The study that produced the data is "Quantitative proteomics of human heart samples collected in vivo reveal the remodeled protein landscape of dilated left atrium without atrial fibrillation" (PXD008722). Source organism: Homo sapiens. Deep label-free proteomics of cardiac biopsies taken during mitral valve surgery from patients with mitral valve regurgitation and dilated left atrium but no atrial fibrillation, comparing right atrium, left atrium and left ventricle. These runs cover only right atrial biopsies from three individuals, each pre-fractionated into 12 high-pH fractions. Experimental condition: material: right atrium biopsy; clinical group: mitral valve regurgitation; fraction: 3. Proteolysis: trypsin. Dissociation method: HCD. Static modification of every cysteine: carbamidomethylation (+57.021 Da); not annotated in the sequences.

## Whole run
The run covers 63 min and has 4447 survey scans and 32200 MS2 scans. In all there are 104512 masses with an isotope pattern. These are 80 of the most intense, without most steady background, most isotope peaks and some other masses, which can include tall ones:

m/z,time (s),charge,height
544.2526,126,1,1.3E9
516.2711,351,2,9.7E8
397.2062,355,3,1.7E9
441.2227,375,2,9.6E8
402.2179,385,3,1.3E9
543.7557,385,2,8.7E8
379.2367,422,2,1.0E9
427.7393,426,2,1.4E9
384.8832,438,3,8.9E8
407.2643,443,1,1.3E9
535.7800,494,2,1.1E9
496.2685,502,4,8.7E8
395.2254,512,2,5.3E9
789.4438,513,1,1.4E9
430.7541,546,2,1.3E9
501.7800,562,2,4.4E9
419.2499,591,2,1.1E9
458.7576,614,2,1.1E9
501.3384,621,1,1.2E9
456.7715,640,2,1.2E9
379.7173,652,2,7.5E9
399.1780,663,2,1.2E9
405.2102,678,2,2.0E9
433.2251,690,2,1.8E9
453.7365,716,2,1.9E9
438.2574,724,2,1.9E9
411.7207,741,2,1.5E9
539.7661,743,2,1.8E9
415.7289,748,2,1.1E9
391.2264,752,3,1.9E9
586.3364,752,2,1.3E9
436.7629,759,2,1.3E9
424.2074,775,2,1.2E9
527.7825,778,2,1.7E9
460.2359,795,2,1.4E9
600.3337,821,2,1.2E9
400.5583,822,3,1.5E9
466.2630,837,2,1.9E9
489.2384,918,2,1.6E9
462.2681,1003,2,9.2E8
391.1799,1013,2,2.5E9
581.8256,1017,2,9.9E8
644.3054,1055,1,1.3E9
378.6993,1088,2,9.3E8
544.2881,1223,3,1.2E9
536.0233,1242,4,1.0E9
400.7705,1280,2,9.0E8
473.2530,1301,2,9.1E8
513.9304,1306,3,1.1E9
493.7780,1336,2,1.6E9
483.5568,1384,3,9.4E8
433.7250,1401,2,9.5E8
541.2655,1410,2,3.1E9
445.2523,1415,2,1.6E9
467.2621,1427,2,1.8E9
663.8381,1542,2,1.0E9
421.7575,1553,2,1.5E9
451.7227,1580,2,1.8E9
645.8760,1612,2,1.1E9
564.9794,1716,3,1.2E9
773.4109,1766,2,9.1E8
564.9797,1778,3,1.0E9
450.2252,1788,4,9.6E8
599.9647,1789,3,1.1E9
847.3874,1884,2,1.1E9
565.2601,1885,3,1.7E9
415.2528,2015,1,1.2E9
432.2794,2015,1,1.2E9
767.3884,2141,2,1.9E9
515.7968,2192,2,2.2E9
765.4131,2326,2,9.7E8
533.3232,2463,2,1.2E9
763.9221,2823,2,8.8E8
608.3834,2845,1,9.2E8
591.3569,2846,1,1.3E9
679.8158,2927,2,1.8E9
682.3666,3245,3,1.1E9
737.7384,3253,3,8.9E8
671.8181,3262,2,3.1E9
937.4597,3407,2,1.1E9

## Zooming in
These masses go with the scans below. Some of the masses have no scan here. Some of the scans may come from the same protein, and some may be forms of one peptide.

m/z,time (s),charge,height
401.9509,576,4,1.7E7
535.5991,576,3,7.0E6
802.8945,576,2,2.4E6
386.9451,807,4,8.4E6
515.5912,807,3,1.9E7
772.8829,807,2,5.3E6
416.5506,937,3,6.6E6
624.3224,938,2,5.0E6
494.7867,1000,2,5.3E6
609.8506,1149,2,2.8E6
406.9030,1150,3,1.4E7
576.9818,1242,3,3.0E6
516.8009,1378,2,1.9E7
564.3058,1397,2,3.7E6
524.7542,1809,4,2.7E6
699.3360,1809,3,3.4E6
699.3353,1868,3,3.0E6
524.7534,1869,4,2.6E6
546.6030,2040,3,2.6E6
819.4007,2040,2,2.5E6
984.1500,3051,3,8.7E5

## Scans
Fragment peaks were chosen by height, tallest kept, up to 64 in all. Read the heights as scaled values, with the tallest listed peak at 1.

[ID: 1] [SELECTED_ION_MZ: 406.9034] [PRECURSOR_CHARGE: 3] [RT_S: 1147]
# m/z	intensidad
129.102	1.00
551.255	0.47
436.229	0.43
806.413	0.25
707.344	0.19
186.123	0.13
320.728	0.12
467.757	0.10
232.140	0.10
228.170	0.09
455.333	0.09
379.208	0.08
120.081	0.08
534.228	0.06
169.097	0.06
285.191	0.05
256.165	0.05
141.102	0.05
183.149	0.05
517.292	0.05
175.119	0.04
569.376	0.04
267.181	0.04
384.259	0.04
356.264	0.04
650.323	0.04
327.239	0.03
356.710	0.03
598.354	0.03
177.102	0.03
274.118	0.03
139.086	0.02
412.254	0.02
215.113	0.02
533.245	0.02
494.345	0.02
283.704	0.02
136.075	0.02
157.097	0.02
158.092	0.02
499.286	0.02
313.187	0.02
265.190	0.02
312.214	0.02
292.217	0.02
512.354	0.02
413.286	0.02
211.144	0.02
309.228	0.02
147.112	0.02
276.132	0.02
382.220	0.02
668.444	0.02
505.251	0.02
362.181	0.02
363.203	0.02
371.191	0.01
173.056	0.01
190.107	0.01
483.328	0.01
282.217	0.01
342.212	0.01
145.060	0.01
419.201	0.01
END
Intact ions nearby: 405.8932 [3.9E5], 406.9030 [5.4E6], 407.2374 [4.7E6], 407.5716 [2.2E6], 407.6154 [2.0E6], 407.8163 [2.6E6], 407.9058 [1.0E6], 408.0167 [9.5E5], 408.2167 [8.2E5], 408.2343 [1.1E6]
Sequences that fit:
1. GKVKVGVN(+0.98)GFGR (secure)
From: Glyceraldehyde-3-phosphate dehydrogenase (GAPDH, P04406)
Fragment ions:
ion	m/z
imm(F)	120.081
VG-28 internal	129.102
N(+0.98)G-28 internal	145.060
VG internal	157.097
y1-17	158.092
b2-17	169.097
N(+0.98)G internal	173.056
y1	175.119
b2	186.123
y3(2+)	190.107
y2-17	215.113
KV internal	228.170
y2	232.140
VGV internal	256.165
b3-18	267.181
y5(2+)	276.132
b3	285.191
VKV internal	327.239
KVK internal	356.264
y3-17	362.181
VGVN(+0.98) internal	371.191
y3	379.208
VKVG internal	384.259
b4	413.286
y4-17	419.201
y4	436.229
KVKV internal	455.333
y9(2+)	467.757
b5-18	494.345
b5	512.354
y10(2+)	517.292
y5-17	534.228
y5	551.255
b6	569.376
y6	650.323
b7	668.444
y7	707.344
y8	806.413

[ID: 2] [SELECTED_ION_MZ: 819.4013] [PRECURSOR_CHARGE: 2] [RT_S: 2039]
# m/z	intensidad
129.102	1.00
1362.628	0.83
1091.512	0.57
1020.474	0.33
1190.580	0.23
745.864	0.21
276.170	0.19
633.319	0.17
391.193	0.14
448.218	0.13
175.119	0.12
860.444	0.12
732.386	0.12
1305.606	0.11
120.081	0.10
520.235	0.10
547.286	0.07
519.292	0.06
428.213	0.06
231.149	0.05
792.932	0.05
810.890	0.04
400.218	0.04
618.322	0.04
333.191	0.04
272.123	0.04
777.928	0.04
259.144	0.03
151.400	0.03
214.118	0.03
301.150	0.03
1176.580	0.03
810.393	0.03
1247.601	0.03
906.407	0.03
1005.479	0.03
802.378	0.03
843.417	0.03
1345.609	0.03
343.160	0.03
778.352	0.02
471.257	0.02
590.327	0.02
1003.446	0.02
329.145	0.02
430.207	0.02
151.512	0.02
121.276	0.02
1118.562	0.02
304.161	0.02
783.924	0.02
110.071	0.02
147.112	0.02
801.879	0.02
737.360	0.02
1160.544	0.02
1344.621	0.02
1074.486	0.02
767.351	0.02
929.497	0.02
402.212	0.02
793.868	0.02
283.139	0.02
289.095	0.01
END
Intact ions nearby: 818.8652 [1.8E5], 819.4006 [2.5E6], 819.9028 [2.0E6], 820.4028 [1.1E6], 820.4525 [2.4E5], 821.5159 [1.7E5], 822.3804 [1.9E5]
Sequences that fit:
1. FKGDVACQVLESER (secure)
From: Unconventional myosin-XVIIIb (MYO18B, Q8IUG5)
Fragment ions:
ion	m/z
imm(F)	120.081
y1	175.119
b2-17	259.144
GDV internal	272.123
b2	276.170
CQ internal	289.095
KGD internal	301.150
y2	304.161
b3	333.191
GDVA internal	343.160
y3	391.193
KGDV internal	400.218
b4-18	430.207
b4	448.218
a5	519.292
y4	520.235
b5	547.286
a6	590.327
b6	618.322
y5	633.319
y6	732.386
y13(2+)	745.864
b7	778.352
prec-18(2+)	810.393
prec-17(2+)	810.890
y7-17	843.417
y7	860.444
b8	906.407
y8-17	1003.446
b9	1005.479
y8	1020.474
y9-17	1074.486
y9	1091.512
b10	1118.562
y10	1190.580
b11	1247.601
y11	1305.606
y12-18	1344.621
y12-17	1345.609
y12	1362.628

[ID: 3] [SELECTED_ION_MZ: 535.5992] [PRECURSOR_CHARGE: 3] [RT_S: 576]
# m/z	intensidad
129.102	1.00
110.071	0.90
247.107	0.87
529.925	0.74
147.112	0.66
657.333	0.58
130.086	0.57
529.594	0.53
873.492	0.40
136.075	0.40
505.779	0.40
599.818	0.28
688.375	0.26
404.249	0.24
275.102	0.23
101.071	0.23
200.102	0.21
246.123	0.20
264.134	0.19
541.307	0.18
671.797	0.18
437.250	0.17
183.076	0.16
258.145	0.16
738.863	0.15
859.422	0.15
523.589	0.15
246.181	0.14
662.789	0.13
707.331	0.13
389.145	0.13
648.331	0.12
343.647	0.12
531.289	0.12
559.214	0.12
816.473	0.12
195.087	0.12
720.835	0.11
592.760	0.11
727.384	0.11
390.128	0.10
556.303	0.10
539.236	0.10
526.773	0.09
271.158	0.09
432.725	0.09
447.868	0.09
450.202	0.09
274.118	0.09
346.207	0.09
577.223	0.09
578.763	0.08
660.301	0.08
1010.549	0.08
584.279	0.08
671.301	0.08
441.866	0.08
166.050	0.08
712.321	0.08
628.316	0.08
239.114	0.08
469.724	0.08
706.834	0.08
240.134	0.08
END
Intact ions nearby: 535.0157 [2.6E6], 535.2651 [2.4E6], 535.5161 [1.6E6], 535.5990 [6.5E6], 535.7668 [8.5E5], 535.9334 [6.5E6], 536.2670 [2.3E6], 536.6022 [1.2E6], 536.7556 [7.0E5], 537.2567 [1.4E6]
Sequences that fit:
1. QYDSTHGKFHGTVK (secure)
From: Glyceraldehyde-3-phosphate dehydrogenase (GAPDH, P04406)
Fragment ions:
ion	m/z
a1	101.071
imm(H)	110.071
y1-18	129.102
y1-17	130.086
imm(Y)	136.075
y1	147.112
HG internal	195.087
TH internal	239.114
GTV-18 internal	240.134
y2	246.181
GTV internal	258.145
a2	264.134
y5(2+)	271.158
b2-18	274.118
b2-17	275.102
b3-18	389.145
b3-17	390.128
y4	404.249
y8(2+)	437.250
b8-18(2+)	450.202
y9(2+)	505.779
prec-18(3+)	529.594
prec-17(3+)	529.925
y5	541.307
y10(2+)	556.303
b5-18	577.223
b10-17(2+)	592.760
y11(2+)	599.818
y12-18(2+)	648.331
y12(2+)	657.333
b12-18(2+)	671.301
b12-17(2+)	671.797
y6	688.375
b13-18(2+)	720.835
y13(2+)	738.863
y7	816.473
y8	873.492
y9	1010.549

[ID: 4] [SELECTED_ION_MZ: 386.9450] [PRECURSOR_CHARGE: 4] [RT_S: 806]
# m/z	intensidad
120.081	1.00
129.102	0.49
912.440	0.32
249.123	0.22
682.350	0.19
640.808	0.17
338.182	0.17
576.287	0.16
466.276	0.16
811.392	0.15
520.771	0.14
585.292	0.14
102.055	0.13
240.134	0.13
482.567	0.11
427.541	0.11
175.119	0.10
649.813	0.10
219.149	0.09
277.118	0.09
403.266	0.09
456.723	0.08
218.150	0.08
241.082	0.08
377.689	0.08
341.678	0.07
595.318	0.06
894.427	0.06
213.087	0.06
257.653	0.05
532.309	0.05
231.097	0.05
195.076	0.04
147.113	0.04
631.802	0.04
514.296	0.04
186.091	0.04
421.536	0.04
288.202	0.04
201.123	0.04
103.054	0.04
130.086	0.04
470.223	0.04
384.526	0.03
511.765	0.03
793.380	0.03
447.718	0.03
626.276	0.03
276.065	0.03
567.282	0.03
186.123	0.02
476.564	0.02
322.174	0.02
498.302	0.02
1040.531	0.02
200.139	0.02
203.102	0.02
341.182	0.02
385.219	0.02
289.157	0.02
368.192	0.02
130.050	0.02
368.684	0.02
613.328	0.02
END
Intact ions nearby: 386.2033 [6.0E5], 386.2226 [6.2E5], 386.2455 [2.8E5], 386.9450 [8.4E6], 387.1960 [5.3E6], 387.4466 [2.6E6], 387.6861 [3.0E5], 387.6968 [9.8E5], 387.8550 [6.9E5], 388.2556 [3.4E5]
Sequences that fit:
1. VFEEKTESEKYR (secure)
From: Mitochondrial transcription rescue factor 1 (MTRES1, Q9P0P8)
Fragment ions:
ion	m/z
imm(E)	102.055
imm(F)	120.081
y1	175.119
TE-28 internal	203.102
TE-18 internal	213.087
a2	219.149
TE internal	231.097
FE-28 internal	249.123
FE internal	277.118
y4-18(2+)	289.157
y2	338.182
y5(2+)	341.678
y7-18(2+)	447.718
y7(2+)	456.723
y3	466.276
y11(3+)	482.567
y8-18(2+)	511.765
y8(2+)	520.771
y9-18(2+)	576.287
y9(2+)	585.292
y4	595.318
y10-18(2+)	640.808
y10(2+)	649.813
y5	682.350
y6-18	793.380
y6	811.392
y7-18	894.427
y7	912.440
y8	1040.531

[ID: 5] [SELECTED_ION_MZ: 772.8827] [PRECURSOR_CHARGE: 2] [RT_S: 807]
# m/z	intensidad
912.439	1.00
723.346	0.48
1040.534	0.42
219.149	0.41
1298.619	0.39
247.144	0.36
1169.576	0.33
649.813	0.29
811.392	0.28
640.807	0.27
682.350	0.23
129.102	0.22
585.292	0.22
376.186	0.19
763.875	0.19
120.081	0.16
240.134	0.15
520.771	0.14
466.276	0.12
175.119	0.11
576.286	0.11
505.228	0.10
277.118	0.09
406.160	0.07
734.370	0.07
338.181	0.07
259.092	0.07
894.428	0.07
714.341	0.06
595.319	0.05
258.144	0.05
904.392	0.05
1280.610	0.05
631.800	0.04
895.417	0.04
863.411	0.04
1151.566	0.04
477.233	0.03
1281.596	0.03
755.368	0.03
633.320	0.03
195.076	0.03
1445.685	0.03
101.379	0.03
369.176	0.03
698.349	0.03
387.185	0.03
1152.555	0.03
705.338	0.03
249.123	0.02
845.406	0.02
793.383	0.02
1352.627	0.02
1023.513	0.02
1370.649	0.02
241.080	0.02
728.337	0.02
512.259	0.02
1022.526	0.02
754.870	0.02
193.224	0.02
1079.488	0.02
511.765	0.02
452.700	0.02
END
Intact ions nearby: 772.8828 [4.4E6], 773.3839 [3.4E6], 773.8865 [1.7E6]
The same neutral mass as scan 4, at another charge and at about the same time. Recurring here: scan 4's y4, y5, y6, y7, y8, y8(2+), y9(2+) and y10(2+).
Sequences that fit:
1. VFEEKTESEKYR (secure)
From: Mitochondrial transcription rescue factor 1 (MTRES1, Q9P0P8)
Fragment ions:
ion	m/z
imm(F)	120.081
y1	175.119
a2	219.149
EK-18 internal	240.134
EE-18 internal	241.080
b2	247.144
FE-28 internal	249.123
EK internal	258.144
EE internal	259.092
FE internal	277.118
y2	338.181
EEK-18 internal	369.176
b3	376.186
EEK internal	387.185
FEE internal	406.160
y3	466.276
a4	477.233
b4	505.228
y8-18(2+)	511.765
y8-17(2+)	512.259
y8(2+)	520.771
y9-18(2+)	576.286
y9(2+)	585.292
y4	595.319
b5	633.320
y10-18(2+)	640.807
y10(2+)	649.813
y5	682.350
y11-18(2+)	714.341
y11(2+)	723.346
b6	734.370
prec-18(2+)	763.875
y6-18	793.383
y6	811.392
b7-18	845.406
b7	863.411
y7-18	894.428
y7-17	895.417
y7	912.439
y8-18	1022.526
y8-17	1023.513
y8	1040.534
b9	1079.488
y9-18	1151.566
y9-17	1152.555
y9	1169.576
y10-18	1280.610
y10-17	1281.596
y10	1298.619
b11-18	1352.627
b11	1370.649
y11	1445.685

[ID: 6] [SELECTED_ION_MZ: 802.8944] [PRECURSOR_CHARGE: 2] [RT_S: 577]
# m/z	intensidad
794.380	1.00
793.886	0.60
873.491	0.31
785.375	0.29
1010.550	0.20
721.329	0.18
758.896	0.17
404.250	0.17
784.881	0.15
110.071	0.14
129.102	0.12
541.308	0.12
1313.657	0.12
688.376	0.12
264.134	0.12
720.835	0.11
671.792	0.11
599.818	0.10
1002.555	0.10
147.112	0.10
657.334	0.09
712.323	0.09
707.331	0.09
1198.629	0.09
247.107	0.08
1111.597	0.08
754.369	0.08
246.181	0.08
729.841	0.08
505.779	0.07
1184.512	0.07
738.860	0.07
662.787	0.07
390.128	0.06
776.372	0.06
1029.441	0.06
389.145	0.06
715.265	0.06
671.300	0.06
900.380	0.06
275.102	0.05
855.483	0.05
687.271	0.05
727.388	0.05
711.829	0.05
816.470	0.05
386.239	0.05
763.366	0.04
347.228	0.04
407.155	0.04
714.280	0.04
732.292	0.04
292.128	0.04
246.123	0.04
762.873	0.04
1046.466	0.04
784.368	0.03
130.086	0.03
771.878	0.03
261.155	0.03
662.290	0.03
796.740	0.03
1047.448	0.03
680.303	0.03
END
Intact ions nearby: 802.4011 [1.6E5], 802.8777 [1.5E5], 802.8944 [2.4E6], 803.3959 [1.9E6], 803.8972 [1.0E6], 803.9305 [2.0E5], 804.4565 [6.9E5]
Same neutral mass as scan 3, in a different charge state and at about the same time. Recurring here: that scan's y6, y7, y8, y9, y9(2+), y11(2+), y12(2+) and y13(2+).
Sequences that fit:
1. QYDSTHGKFHGTVK (secure)
From: Glyceraldehyde-3-phosphate dehydrogenase (GAPDH, P04406)
Fragment ions:
ion	m/z
imm(H)	110.071
y1-18	129.102
y1-17	130.086
y1	147.112
y2	246.181
a2	264.134
b2-17	275.102
b2	292.128
y3	347.228
y4-18	386.239
b3-18	389.145
b3-17	390.128
y4	404.250
b3	407.155
y9(2+)	505.779
y5	541.308
y11(2+)	599.818
y12(2+)	657.334
b12-18(2+)	671.300
b12-17(2+)	671.792
b12(2+)	680.303
y6	688.376
b6-18	714.280
b6-17	715.265
b13-18(2+)	720.835
b13-17(2+)	721.329
b13(2+)	729.841
b6	732.292
y13(2+)	738.860
prec-18(2+)	793.886
prec-17(2+)	794.380
y7	816.470
y8-18	855.483
y8	873.491
b8-17	900.380
y9	1010.550
b9-18	1046.466
b9-17	1047.448
y10	1111.597
b10-17	1184.512
y11	1198.629
y12	1313.657

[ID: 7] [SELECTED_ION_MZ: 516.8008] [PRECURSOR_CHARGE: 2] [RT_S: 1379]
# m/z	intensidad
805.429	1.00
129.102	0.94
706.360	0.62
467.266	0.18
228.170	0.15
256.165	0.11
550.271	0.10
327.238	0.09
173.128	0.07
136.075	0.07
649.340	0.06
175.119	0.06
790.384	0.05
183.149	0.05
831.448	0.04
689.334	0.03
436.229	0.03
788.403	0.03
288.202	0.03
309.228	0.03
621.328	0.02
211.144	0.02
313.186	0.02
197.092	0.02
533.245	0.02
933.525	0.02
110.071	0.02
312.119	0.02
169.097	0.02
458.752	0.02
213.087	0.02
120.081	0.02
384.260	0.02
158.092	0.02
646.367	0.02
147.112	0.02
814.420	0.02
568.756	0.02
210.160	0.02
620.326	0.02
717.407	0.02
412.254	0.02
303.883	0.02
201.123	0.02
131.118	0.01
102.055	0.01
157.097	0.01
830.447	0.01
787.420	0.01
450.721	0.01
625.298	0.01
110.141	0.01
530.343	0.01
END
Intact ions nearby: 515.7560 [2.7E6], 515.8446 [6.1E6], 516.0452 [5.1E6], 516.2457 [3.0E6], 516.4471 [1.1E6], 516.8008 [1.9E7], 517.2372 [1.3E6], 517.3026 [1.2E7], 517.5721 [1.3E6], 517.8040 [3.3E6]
Sequences that fit:
1. VKVGVNGFGR (secure)
From: Glyceraldehyde-3-phosphate dehydrogenase (GAPDH, P04406)
Fragment ions:
ion	m/z
imm(F)	120.081
VG-28 internal	129.102
VG internal	157.097
y1-17	158.092
y1	175.119
b2-18	210.160
b2-17	211.144
b2	228.170
VGV internal	256.165
b3-18	309.228
b3	327.238
b4	384.260
y4	436.229
y9-17(2+)	458.752
y9(2+)	467.266
y5-17	533.245
y5	550.271
y6	649.340
y7-17	689.334
y7	706.360
y8-17	788.403
y8	805.429
y9	933.525

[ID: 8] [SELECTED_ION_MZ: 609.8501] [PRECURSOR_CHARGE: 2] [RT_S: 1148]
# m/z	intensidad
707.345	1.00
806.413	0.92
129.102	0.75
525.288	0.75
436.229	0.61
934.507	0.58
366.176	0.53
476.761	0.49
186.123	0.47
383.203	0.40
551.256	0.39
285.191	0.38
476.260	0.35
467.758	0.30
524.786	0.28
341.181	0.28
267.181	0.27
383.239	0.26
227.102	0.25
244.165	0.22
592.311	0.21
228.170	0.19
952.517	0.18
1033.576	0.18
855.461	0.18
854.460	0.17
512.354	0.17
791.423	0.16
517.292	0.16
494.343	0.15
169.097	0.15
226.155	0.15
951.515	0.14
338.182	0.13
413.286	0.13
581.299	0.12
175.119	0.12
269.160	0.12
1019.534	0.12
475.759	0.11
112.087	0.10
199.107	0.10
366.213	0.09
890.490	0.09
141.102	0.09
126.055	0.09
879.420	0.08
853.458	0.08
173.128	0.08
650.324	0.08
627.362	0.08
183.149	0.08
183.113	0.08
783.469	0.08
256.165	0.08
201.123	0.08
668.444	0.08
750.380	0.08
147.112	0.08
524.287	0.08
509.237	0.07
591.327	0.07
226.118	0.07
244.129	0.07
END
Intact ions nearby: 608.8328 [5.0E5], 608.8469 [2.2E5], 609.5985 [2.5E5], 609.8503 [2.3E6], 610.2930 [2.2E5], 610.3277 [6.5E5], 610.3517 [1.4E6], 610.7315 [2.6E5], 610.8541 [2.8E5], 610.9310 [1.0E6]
Same neutral mass as scan 1, at another charge and at about the same time. Shared peaks include that scan's y1, y4, y5, y6, y7, y8, y9(2+) and y10(2+).
Sequences that fit:
1. GKVKVGVN(+0.98)GFGR (secure)
From: Glyceraldehyde-3-phosphate dehydrogenase (GAPDH, P04406)
Fragment ions:
ion	m/z
imm(R-17)	112.087
b2-17	169.097
y1	175.119
b2	186.123
KV internal	228.170
VGV internal	256.165
b3-18	267.181
b3	285.191
b4	413.286
y4	436.229
y9(2+)	467.758
b5-18	494.343
b5	512.354
y10(2+)	517.292
y5	551.256
y6	650.324
b7	668.444
y7	707.345
b8	783.469
y8	806.413
y9	934.507
y10	1033.576

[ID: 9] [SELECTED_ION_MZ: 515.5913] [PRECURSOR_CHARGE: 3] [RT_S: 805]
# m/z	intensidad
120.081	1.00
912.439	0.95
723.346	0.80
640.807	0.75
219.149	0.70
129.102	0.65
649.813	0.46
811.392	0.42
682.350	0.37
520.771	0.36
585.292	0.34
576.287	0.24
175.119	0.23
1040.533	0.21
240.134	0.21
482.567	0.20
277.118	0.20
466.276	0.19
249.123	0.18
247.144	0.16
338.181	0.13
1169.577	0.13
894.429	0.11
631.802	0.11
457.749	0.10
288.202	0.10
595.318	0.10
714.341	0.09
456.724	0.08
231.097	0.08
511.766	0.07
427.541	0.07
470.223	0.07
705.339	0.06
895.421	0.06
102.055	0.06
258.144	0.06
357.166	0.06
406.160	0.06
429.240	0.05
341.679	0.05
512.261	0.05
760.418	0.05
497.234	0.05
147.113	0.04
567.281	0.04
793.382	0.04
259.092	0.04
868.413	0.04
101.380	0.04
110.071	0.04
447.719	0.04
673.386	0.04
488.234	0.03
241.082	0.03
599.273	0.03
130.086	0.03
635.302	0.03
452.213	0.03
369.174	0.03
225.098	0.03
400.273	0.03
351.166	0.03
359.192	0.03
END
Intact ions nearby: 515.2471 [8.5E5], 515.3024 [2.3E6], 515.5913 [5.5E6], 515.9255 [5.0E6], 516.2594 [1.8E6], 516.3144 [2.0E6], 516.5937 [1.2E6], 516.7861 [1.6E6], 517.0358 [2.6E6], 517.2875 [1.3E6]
Same neutral mass as scan 4, at another charge and at about the same time. Recurring here: scan 4's y6, y7, y7(2+), y8, y8(2+), y9(2+), y10(2+) and y11(3+).
Sequences that fit:
1. VFEEKTESEKYR (secure)
From: Mitochondrial transcription rescue factor 1 (MTRES1, Q9P0P8)
Fragment ions:
ion	m/z
imm(E)	102.055
imm(F)	120.081
y1	175.119
a2	219.149
TE internal	231.097
EK-18 internal	240.134
EE-18 internal	241.082
b2	247.144
FE-28 internal	249.123
EK internal	258.144
EE internal	259.092
FE internal	277.118
y2	338.181
y5(2+)	341.679
EKT internal	359.192
FEE internal	406.160
y7-18(2+)	447.719
y7(2+)	456.724
y3	466.276
y11(3+)	482.567
EEKT internal	488.234
y8-18(2+)	511.766
y8-17(2+)	512.261
y8(2+)	520.771
y9-18(2+)	576.287
y9(2+)	585.292
y4	595.318
y10-18(2+)	640.807
y10(2+)	649.813
y5	682.350
y11-18(2+)	714.341
y11(2+)	723.346
y6-18	793.382
y6	811.392
y7-18	894.429
y7-17	895.421
y7	912.439
y8	1040.533
y9	1169.577

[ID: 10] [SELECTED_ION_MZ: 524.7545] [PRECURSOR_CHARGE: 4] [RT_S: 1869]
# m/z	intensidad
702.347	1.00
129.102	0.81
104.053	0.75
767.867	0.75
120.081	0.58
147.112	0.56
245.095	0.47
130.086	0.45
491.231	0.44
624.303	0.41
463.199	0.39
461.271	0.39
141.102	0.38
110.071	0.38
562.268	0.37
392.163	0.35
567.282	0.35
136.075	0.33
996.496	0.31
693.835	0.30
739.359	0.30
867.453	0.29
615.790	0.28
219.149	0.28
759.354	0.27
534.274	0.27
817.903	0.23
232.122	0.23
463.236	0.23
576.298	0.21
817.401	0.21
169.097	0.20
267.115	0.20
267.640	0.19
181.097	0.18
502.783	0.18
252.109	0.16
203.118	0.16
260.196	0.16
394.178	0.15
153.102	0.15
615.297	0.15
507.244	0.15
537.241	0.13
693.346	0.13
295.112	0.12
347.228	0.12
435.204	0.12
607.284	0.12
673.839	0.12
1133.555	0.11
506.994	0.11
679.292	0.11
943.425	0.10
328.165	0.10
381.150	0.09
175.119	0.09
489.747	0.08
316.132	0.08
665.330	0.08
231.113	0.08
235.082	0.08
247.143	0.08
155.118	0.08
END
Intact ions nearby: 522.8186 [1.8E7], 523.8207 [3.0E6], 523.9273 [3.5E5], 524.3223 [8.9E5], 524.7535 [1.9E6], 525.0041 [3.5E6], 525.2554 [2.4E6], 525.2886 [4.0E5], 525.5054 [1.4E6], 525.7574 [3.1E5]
Sequences that fit:
1. APM(+15.99)FVMGVNHEKYDNSLK (secure)
From: Glyceraldehyde-3-phosphate dehydrogenase (GAPDH, P04406)
Fragment ions:
ion	m/z
imm(M)	104.053
imm(H)	110.071
imm(F)	120.081
y1-18	129.102
y1-17	130.086
imm(Y)	136.075
a2	141.102
y1	147.112
b2	169.097
FV-28 internal	219.149
PM(+15.99) internal	245.095
FV internal	247.143
NH internal	252.109
y2	260.196
M(+15.99)F-28 internal	267.115
M(+15.99)F internal	295.112
b3	316.132
y3	347.228
NHE internal	381.150
PM(+15.99)F internal	392.163
M(+15.99)FV internal	394.178
a4	435.204
y4	461.271
b4	463.199
y8-18(2+)	489.747
PM(+15.99)FV internal	491.231
y17(4+)	506.994
y17(4+) iso1	507.244
a5	534.274
b5	562.268
y9(2+)	567.282
y5	576.298
y10-18(2+)	615.297
y10-17(2+)	615.790
y10(2+)	624.303
y11-17(2+)	665.330
y11(2+)	673.839
PM(+15.99)FVMG internal	679.292
y12-18(2+)	693.346
y12-17(2+)	693.835
y12(2+)	702.347
y6	739.359
y13-17(2+)	759.354
y13(2+)	767.867
y14(2+)	817.401
y14(2+) iso1	817.903
y7	867.453
y8	996.496
y9	1133.555

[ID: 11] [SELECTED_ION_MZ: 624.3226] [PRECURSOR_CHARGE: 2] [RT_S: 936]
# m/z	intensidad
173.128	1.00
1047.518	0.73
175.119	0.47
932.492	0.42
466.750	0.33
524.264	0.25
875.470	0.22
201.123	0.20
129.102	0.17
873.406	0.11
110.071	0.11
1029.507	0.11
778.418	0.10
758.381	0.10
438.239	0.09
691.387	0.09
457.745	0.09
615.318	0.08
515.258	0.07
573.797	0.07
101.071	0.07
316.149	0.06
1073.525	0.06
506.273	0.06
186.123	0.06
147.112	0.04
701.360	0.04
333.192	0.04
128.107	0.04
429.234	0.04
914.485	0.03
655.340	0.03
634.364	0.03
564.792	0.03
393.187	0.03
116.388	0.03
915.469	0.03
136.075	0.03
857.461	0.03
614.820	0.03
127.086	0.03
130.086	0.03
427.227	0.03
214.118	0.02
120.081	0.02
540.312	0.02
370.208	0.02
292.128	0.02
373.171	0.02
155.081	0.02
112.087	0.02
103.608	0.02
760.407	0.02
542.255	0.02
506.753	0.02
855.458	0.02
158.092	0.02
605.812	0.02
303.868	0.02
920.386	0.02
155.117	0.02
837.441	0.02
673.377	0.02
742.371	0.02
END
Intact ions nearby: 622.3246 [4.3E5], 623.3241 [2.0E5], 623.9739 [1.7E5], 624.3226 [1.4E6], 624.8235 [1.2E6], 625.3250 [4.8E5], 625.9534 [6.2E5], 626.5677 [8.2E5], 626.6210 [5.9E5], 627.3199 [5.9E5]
Sequences that fit:
1. TVDGPSGKLW(+31.99)R (probable)
From: Glyceraldehyde-3-phosphate dehydrogenase (GAPDH, P04406)
Fragment ions:
ion	m/z
imm(R-17)	112.087
GP-28 internal	127.086
GP internal	155.081
y1-17	158.092
a2	173.128
y1	175.119
GK internal	186.123
b2	201.123
b3	316.149
PSGK internal	370.208
b4	373.171
y2	393.187
y7-18(2+)	429.234
y7(2+)	438.239
y8-18(2+)	457.745
y8(2+)	466.750
y3	506.273
y9-18(2+)	515.258
y9(2+)	524.264
y10-18(2+)	564.792
y10(2+)	573.797
prec-18(2+)	615.318
y4	634.364
y5	691.387
PSGKLW(+31.99) internal	701.360
b8	742.371
y6-18	760.407
y6	778.418
b9-18	837.441
b9	855.458
y7-18	857.461
y7	875.470
y8-18	914.485
y8-17	915.469
y8	932.492
y9-18	1029.507
y9	1047.518
b10	1073.525

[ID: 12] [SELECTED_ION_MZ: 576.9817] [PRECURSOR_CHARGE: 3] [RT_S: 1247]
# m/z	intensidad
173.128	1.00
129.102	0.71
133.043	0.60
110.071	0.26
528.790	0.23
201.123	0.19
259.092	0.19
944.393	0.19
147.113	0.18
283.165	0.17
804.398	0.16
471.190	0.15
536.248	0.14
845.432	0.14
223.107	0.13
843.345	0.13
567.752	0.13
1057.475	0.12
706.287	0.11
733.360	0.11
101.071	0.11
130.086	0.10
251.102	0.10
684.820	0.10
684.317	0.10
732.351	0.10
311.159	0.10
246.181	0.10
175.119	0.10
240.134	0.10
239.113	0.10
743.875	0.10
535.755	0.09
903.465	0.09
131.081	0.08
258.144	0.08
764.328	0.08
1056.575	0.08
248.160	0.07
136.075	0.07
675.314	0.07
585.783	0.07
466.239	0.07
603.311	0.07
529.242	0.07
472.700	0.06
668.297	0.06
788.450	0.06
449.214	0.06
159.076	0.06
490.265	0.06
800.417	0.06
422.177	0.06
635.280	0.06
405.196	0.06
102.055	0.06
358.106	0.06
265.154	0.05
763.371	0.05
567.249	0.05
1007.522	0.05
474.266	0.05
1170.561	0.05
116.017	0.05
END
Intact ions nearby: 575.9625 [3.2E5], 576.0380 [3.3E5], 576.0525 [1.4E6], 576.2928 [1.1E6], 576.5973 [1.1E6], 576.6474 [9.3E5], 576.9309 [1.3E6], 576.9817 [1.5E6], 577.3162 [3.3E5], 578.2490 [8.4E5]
Sequences that fit:
1. KLGDVNKQLEEAQQK picked at isotope +1 (probable)
From: Unconventional myosin-XVIIIb (MYO18B, Q8IUG5)
Fragment ions:
ion	m/z
imm(Q)	101.071
imm(E)	102.055
y1-18	129.102
y1-17	130.086
y1	147.113
y2-17	258.144
y4	474.266
y5	603.311
y6	732.351
y6 iso1	733.360
y13(2+)	743.875
y14(2+)	800.417
y7	845.432

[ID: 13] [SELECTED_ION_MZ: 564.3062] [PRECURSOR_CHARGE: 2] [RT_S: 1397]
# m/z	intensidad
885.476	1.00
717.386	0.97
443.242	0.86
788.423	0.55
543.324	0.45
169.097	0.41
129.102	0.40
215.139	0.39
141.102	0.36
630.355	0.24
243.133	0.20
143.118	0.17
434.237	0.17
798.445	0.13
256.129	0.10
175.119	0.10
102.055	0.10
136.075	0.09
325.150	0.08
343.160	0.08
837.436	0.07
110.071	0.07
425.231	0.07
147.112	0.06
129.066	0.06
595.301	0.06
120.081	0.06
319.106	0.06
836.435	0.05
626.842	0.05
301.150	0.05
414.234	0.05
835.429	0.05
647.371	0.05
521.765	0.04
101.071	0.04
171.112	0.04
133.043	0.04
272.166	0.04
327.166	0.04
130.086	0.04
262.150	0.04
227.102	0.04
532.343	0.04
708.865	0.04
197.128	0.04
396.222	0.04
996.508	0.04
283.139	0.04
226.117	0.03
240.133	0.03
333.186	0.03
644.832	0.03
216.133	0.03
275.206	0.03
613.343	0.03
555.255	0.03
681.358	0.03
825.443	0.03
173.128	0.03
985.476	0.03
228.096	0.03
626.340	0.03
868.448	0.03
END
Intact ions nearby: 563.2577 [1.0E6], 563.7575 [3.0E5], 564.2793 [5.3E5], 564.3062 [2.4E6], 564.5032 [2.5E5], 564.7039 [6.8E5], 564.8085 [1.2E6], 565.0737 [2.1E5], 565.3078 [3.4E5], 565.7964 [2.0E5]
Sequences that fit:
1. LEPASSPLASR (secure)
From: Unconventional myosin-XVIIIb (MYO18B, Q8IUG5)
Fragment ions:
ion	m/z
imm(E)	102.055
PA-28 internal	141.102
PA internal	169.097
y1	175.119
a2	215.139
EP internal	227.102
b2	243.133
PAS internal	256.129
y2	262.150
y5(2+)	272.166
y3	333.186
PASS internal	343.160
y9-18(2+)	434.237
y9(2+)	443.242
y5	543.324
y6	630.355
y7	717.386
y8	788.423
y9-17	868.448
y9	885.476
y10-18	996.508

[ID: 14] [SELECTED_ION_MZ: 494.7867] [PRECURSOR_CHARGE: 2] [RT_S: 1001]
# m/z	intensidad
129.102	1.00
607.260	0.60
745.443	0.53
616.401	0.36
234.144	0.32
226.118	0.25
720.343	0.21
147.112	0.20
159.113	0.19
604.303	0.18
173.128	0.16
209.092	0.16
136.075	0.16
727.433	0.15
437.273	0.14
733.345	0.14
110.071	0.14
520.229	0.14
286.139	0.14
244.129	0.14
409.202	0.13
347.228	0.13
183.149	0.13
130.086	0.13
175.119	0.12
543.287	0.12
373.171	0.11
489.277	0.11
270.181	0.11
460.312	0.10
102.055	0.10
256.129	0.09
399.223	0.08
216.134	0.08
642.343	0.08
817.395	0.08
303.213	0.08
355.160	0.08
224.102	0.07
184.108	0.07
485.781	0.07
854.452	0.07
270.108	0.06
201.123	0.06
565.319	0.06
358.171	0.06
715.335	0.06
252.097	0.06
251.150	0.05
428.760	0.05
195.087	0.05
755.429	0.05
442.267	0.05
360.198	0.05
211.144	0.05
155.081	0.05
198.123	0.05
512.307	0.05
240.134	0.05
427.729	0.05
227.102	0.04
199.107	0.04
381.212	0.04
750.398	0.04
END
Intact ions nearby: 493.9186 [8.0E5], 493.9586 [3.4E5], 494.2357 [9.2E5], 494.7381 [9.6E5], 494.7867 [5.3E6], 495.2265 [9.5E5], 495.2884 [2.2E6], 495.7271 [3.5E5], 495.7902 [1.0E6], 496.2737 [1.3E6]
Sequences that fit:
1. DKEGVLLSK (secure)
From: Unconventional myosin-XVIIIb (MYO18B, Q8IUG5)
Fragment ions:
ion	m/z
imm(E)	102.055
y1-18	129.102
y1-17	130.086
y1	147.112
a2	216.134
b2-18	226.118
b2-17	227.102
y2	234.144
b2	244.129
b5-18(2+)	256.129
GVL internal	270.181
EGV internal	286.139
y3	347.228
b3-18	355.160
b3	373.171
EGVL internal	399.223
y8-17(2+)	428.760
y8(2+)	437.273
y4	460.312
prec-18(2+)	485.781
y6	616.401
b6	642.343
y7-18	727.433
y7	745.443
b7	755.429

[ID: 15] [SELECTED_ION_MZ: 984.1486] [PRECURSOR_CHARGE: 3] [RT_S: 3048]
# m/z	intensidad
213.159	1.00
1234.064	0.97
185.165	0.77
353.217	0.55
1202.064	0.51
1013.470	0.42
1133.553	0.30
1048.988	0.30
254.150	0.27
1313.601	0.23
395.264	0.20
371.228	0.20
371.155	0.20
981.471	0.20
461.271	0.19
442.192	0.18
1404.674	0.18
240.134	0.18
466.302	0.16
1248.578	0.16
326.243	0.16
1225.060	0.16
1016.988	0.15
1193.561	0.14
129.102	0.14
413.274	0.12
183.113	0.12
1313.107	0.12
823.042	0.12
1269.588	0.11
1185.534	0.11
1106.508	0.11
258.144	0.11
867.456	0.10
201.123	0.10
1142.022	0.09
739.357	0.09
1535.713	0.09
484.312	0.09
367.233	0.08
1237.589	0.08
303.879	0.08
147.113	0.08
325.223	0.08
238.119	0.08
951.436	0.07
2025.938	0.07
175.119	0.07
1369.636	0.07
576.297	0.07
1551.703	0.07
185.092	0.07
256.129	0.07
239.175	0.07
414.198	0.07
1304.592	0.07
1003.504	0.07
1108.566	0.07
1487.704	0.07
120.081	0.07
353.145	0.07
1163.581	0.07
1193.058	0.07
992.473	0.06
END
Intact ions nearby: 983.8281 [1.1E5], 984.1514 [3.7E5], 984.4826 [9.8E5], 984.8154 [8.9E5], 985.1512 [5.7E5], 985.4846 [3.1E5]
Against scan 10, the neutral mass is about 854.44 Da heavier. The peaks in common include that scan's y1, y4, y5, y6, y7 and y9.
Sequences that fit:
1. VIISAPSADAPMFVM(+15.99)GVN(+0.98)HEKYDNSLK (uncertain)
2. VIISAPSADAPM(+15.99)FVMGVN(+0.98)HEKYDNSLK (uncertain)
These differ only in where the modification sits.
From: Glyceraldehyde-3-phosphate dehydrogenase (GAPDH, P04406)
Fragment ions under the best match:
ion	m/z
imm(F)	120.081
y1-18	129.102
y1	147.113
IS-18 internal	183.113
PS internal	185.092
a2	185.165
IS internal	201.123
b2	213.159
SAP-18 internal	238.119
EK-18 internal	240.134
SAP internal	256.129
EK internal	258.144
b3	326.243
PSAD internal	371.155
b4-18	395.264
b4	413.274
PSADA internal	442.192
y4	461.271
b5-18	466.302
b5	484.312
y5	576.297
y6	739.357
y7	867.456
y17-64(2+)	981.471
y17(2+)	1013.470
y18-64(2+)	1016.988
y18(2+)	1048.988
y19(2+)	1106.508
y9	1133.553
y20(2+)	1142.022
y21(2+)	1185.534
y22-64(2+)	1202.064
y22-18(2+)	1225.060
y22(2+)	1234.064
y23-64(2+)	1237.589
y10	1248.578
y23(2+)	1269.588
y24-17(2+)	1304.592
y24(2+)	1313.107
y24(2+) iso1	1313.601
y25(2+)	1369.636
y12	1404.674
y13-64	1487.704
y13	1551.703
y17	2025.938

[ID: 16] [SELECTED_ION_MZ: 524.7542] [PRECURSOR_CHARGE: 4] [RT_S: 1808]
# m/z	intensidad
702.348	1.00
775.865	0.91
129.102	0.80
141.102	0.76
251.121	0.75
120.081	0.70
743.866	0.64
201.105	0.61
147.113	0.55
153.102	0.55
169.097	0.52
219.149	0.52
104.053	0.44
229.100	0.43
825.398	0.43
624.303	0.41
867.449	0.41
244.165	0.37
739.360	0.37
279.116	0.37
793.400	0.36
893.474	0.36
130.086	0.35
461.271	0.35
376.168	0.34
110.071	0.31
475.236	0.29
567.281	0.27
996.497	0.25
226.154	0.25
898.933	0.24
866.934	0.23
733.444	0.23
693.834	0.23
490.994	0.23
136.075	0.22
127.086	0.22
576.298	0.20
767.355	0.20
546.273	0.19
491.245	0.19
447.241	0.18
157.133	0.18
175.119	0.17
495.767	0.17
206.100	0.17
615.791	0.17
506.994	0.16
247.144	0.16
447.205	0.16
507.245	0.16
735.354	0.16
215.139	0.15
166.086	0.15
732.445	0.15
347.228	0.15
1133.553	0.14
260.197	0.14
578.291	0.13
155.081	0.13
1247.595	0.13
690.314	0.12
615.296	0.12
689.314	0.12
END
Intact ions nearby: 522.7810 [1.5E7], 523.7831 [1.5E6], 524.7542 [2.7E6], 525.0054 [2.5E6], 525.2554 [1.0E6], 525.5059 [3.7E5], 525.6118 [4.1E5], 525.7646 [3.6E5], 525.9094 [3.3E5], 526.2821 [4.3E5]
The same precursor as scan 10. A modification may sit on another residue here, which would move the fragments between the two sites. Recurring here: that scan's y6, y7, y8, y9, y9(2+), y10(2+), y12(2+) and y17(4+).
Sequences that fit:
1. APMFVM(+15.99)GVNHEKYDNSLK (secure)
From: Glyceraldehyde-3-phosphate dehydrogenase (GAPDH, P04406)
Fragment ions:
ion	m/z
imm(M)	104.053
imm(H)	110.071
imm(F)	120.081
y1-18	129.102
y1-17	130.086
imm(Y)	136.075
a2	141.102
y1	147.113
b2	169.097
PM-28 internal	201.105
FV-28 internal	219.149
PM internal	229.100
FV internal	247.144
MF-28 internal	251.121
y2	260.197
MF internal	279.116
y3	347.228
PMF internal	376.168
b4	447.205
y4	461.271
PMFV internal	475.236
y17(4+)	506.994
y17(4+) iso1	507.245
b5	546.273
y9(2+)	567.281
y5	576.298
y10-18(2+)	615.296
y10-17(2+)	615.791
y10(2+)	624.303
y12-17(2+)	693.834
y12(2+)	702.348
y6	739.360
y13-64(2+)	743.866
y13-17(2+)	767.355
y13(2+)	775.865
y14-64(2+)	793.400
y14(2+)	825.398
y15-64(2+)	866.934
y7	867.449
y15(2+)	898.933
y8	996.497
y9	1133.553
y10	1247.595

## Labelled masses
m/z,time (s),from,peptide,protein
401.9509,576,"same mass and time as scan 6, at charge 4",QYDSTHGKFHGTVK,GAPDH
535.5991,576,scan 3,QYDSTHGKFHGTVK,GAPDH
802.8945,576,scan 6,QYDSTHGKFHGTVK,GAPDH
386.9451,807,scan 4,VFEEKTESEKYR,MTRES1
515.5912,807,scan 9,VFEEKTESEKYR,MTRES1
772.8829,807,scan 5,VFEEKTESEKYR,MTRES1
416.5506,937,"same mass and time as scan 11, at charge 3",TVDGPSGKLW(+31.99)R,GAPDH
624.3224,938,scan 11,TVDGPSGKLW(+31.99)R,GAPDH
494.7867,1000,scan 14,DKEGVLLSK,MYO18B
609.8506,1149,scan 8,GKVKVGVN(+0.98)GFGR,GAPDH
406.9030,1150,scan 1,GKVKVGVN(+0.98)GFGR,GAPDH
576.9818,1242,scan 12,KLGDVNKQLEEAQQK picked at isotope +1,MYO18B
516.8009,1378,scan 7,VKVGVNGFGR,GAPDH
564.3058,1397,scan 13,LEPASSPLASR,MYO18B
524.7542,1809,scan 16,APMFVM(+15.99)GVNHEKYDNSLK,GAPDH
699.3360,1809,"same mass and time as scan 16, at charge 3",APMFVM(+15.99)GVNHEKYDNSLK,GAPDH
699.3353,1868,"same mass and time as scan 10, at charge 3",APM(+15.99)FVMGVNHEKYDNSLK,GAPDH
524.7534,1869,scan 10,APM(+15.99)FVMGVNHEKYDNSLK,GAPDH
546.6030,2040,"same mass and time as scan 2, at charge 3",FKGDVACQVLESER,MYO18B
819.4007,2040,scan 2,FKGDVACQVLESER,MYO18B
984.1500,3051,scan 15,VIISAPSADAPMFVM(+15.99)GVN(+0.98)HEKYDNSLK (site uncertain),GAPDH

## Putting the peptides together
- Scans 1, 3, 6, 7, 8, 10, 11, 15 and 16: 6 peptides of Glyceraldehyde-3-phosphate dehydrogenase (GAPDH, P04406). These scans cover residues 2-13, 48-61, 119-145 and 187-197 of its 335 residues.
- Scans 2, 12, 13 and 14: 4 peptides of Unconventional myosin-XVIIIb (MYO18B, Q8IUG5). These scans cover residues 336-344, 1451-1464, 1487-1501 and 2221-2231 of its 2567 residues.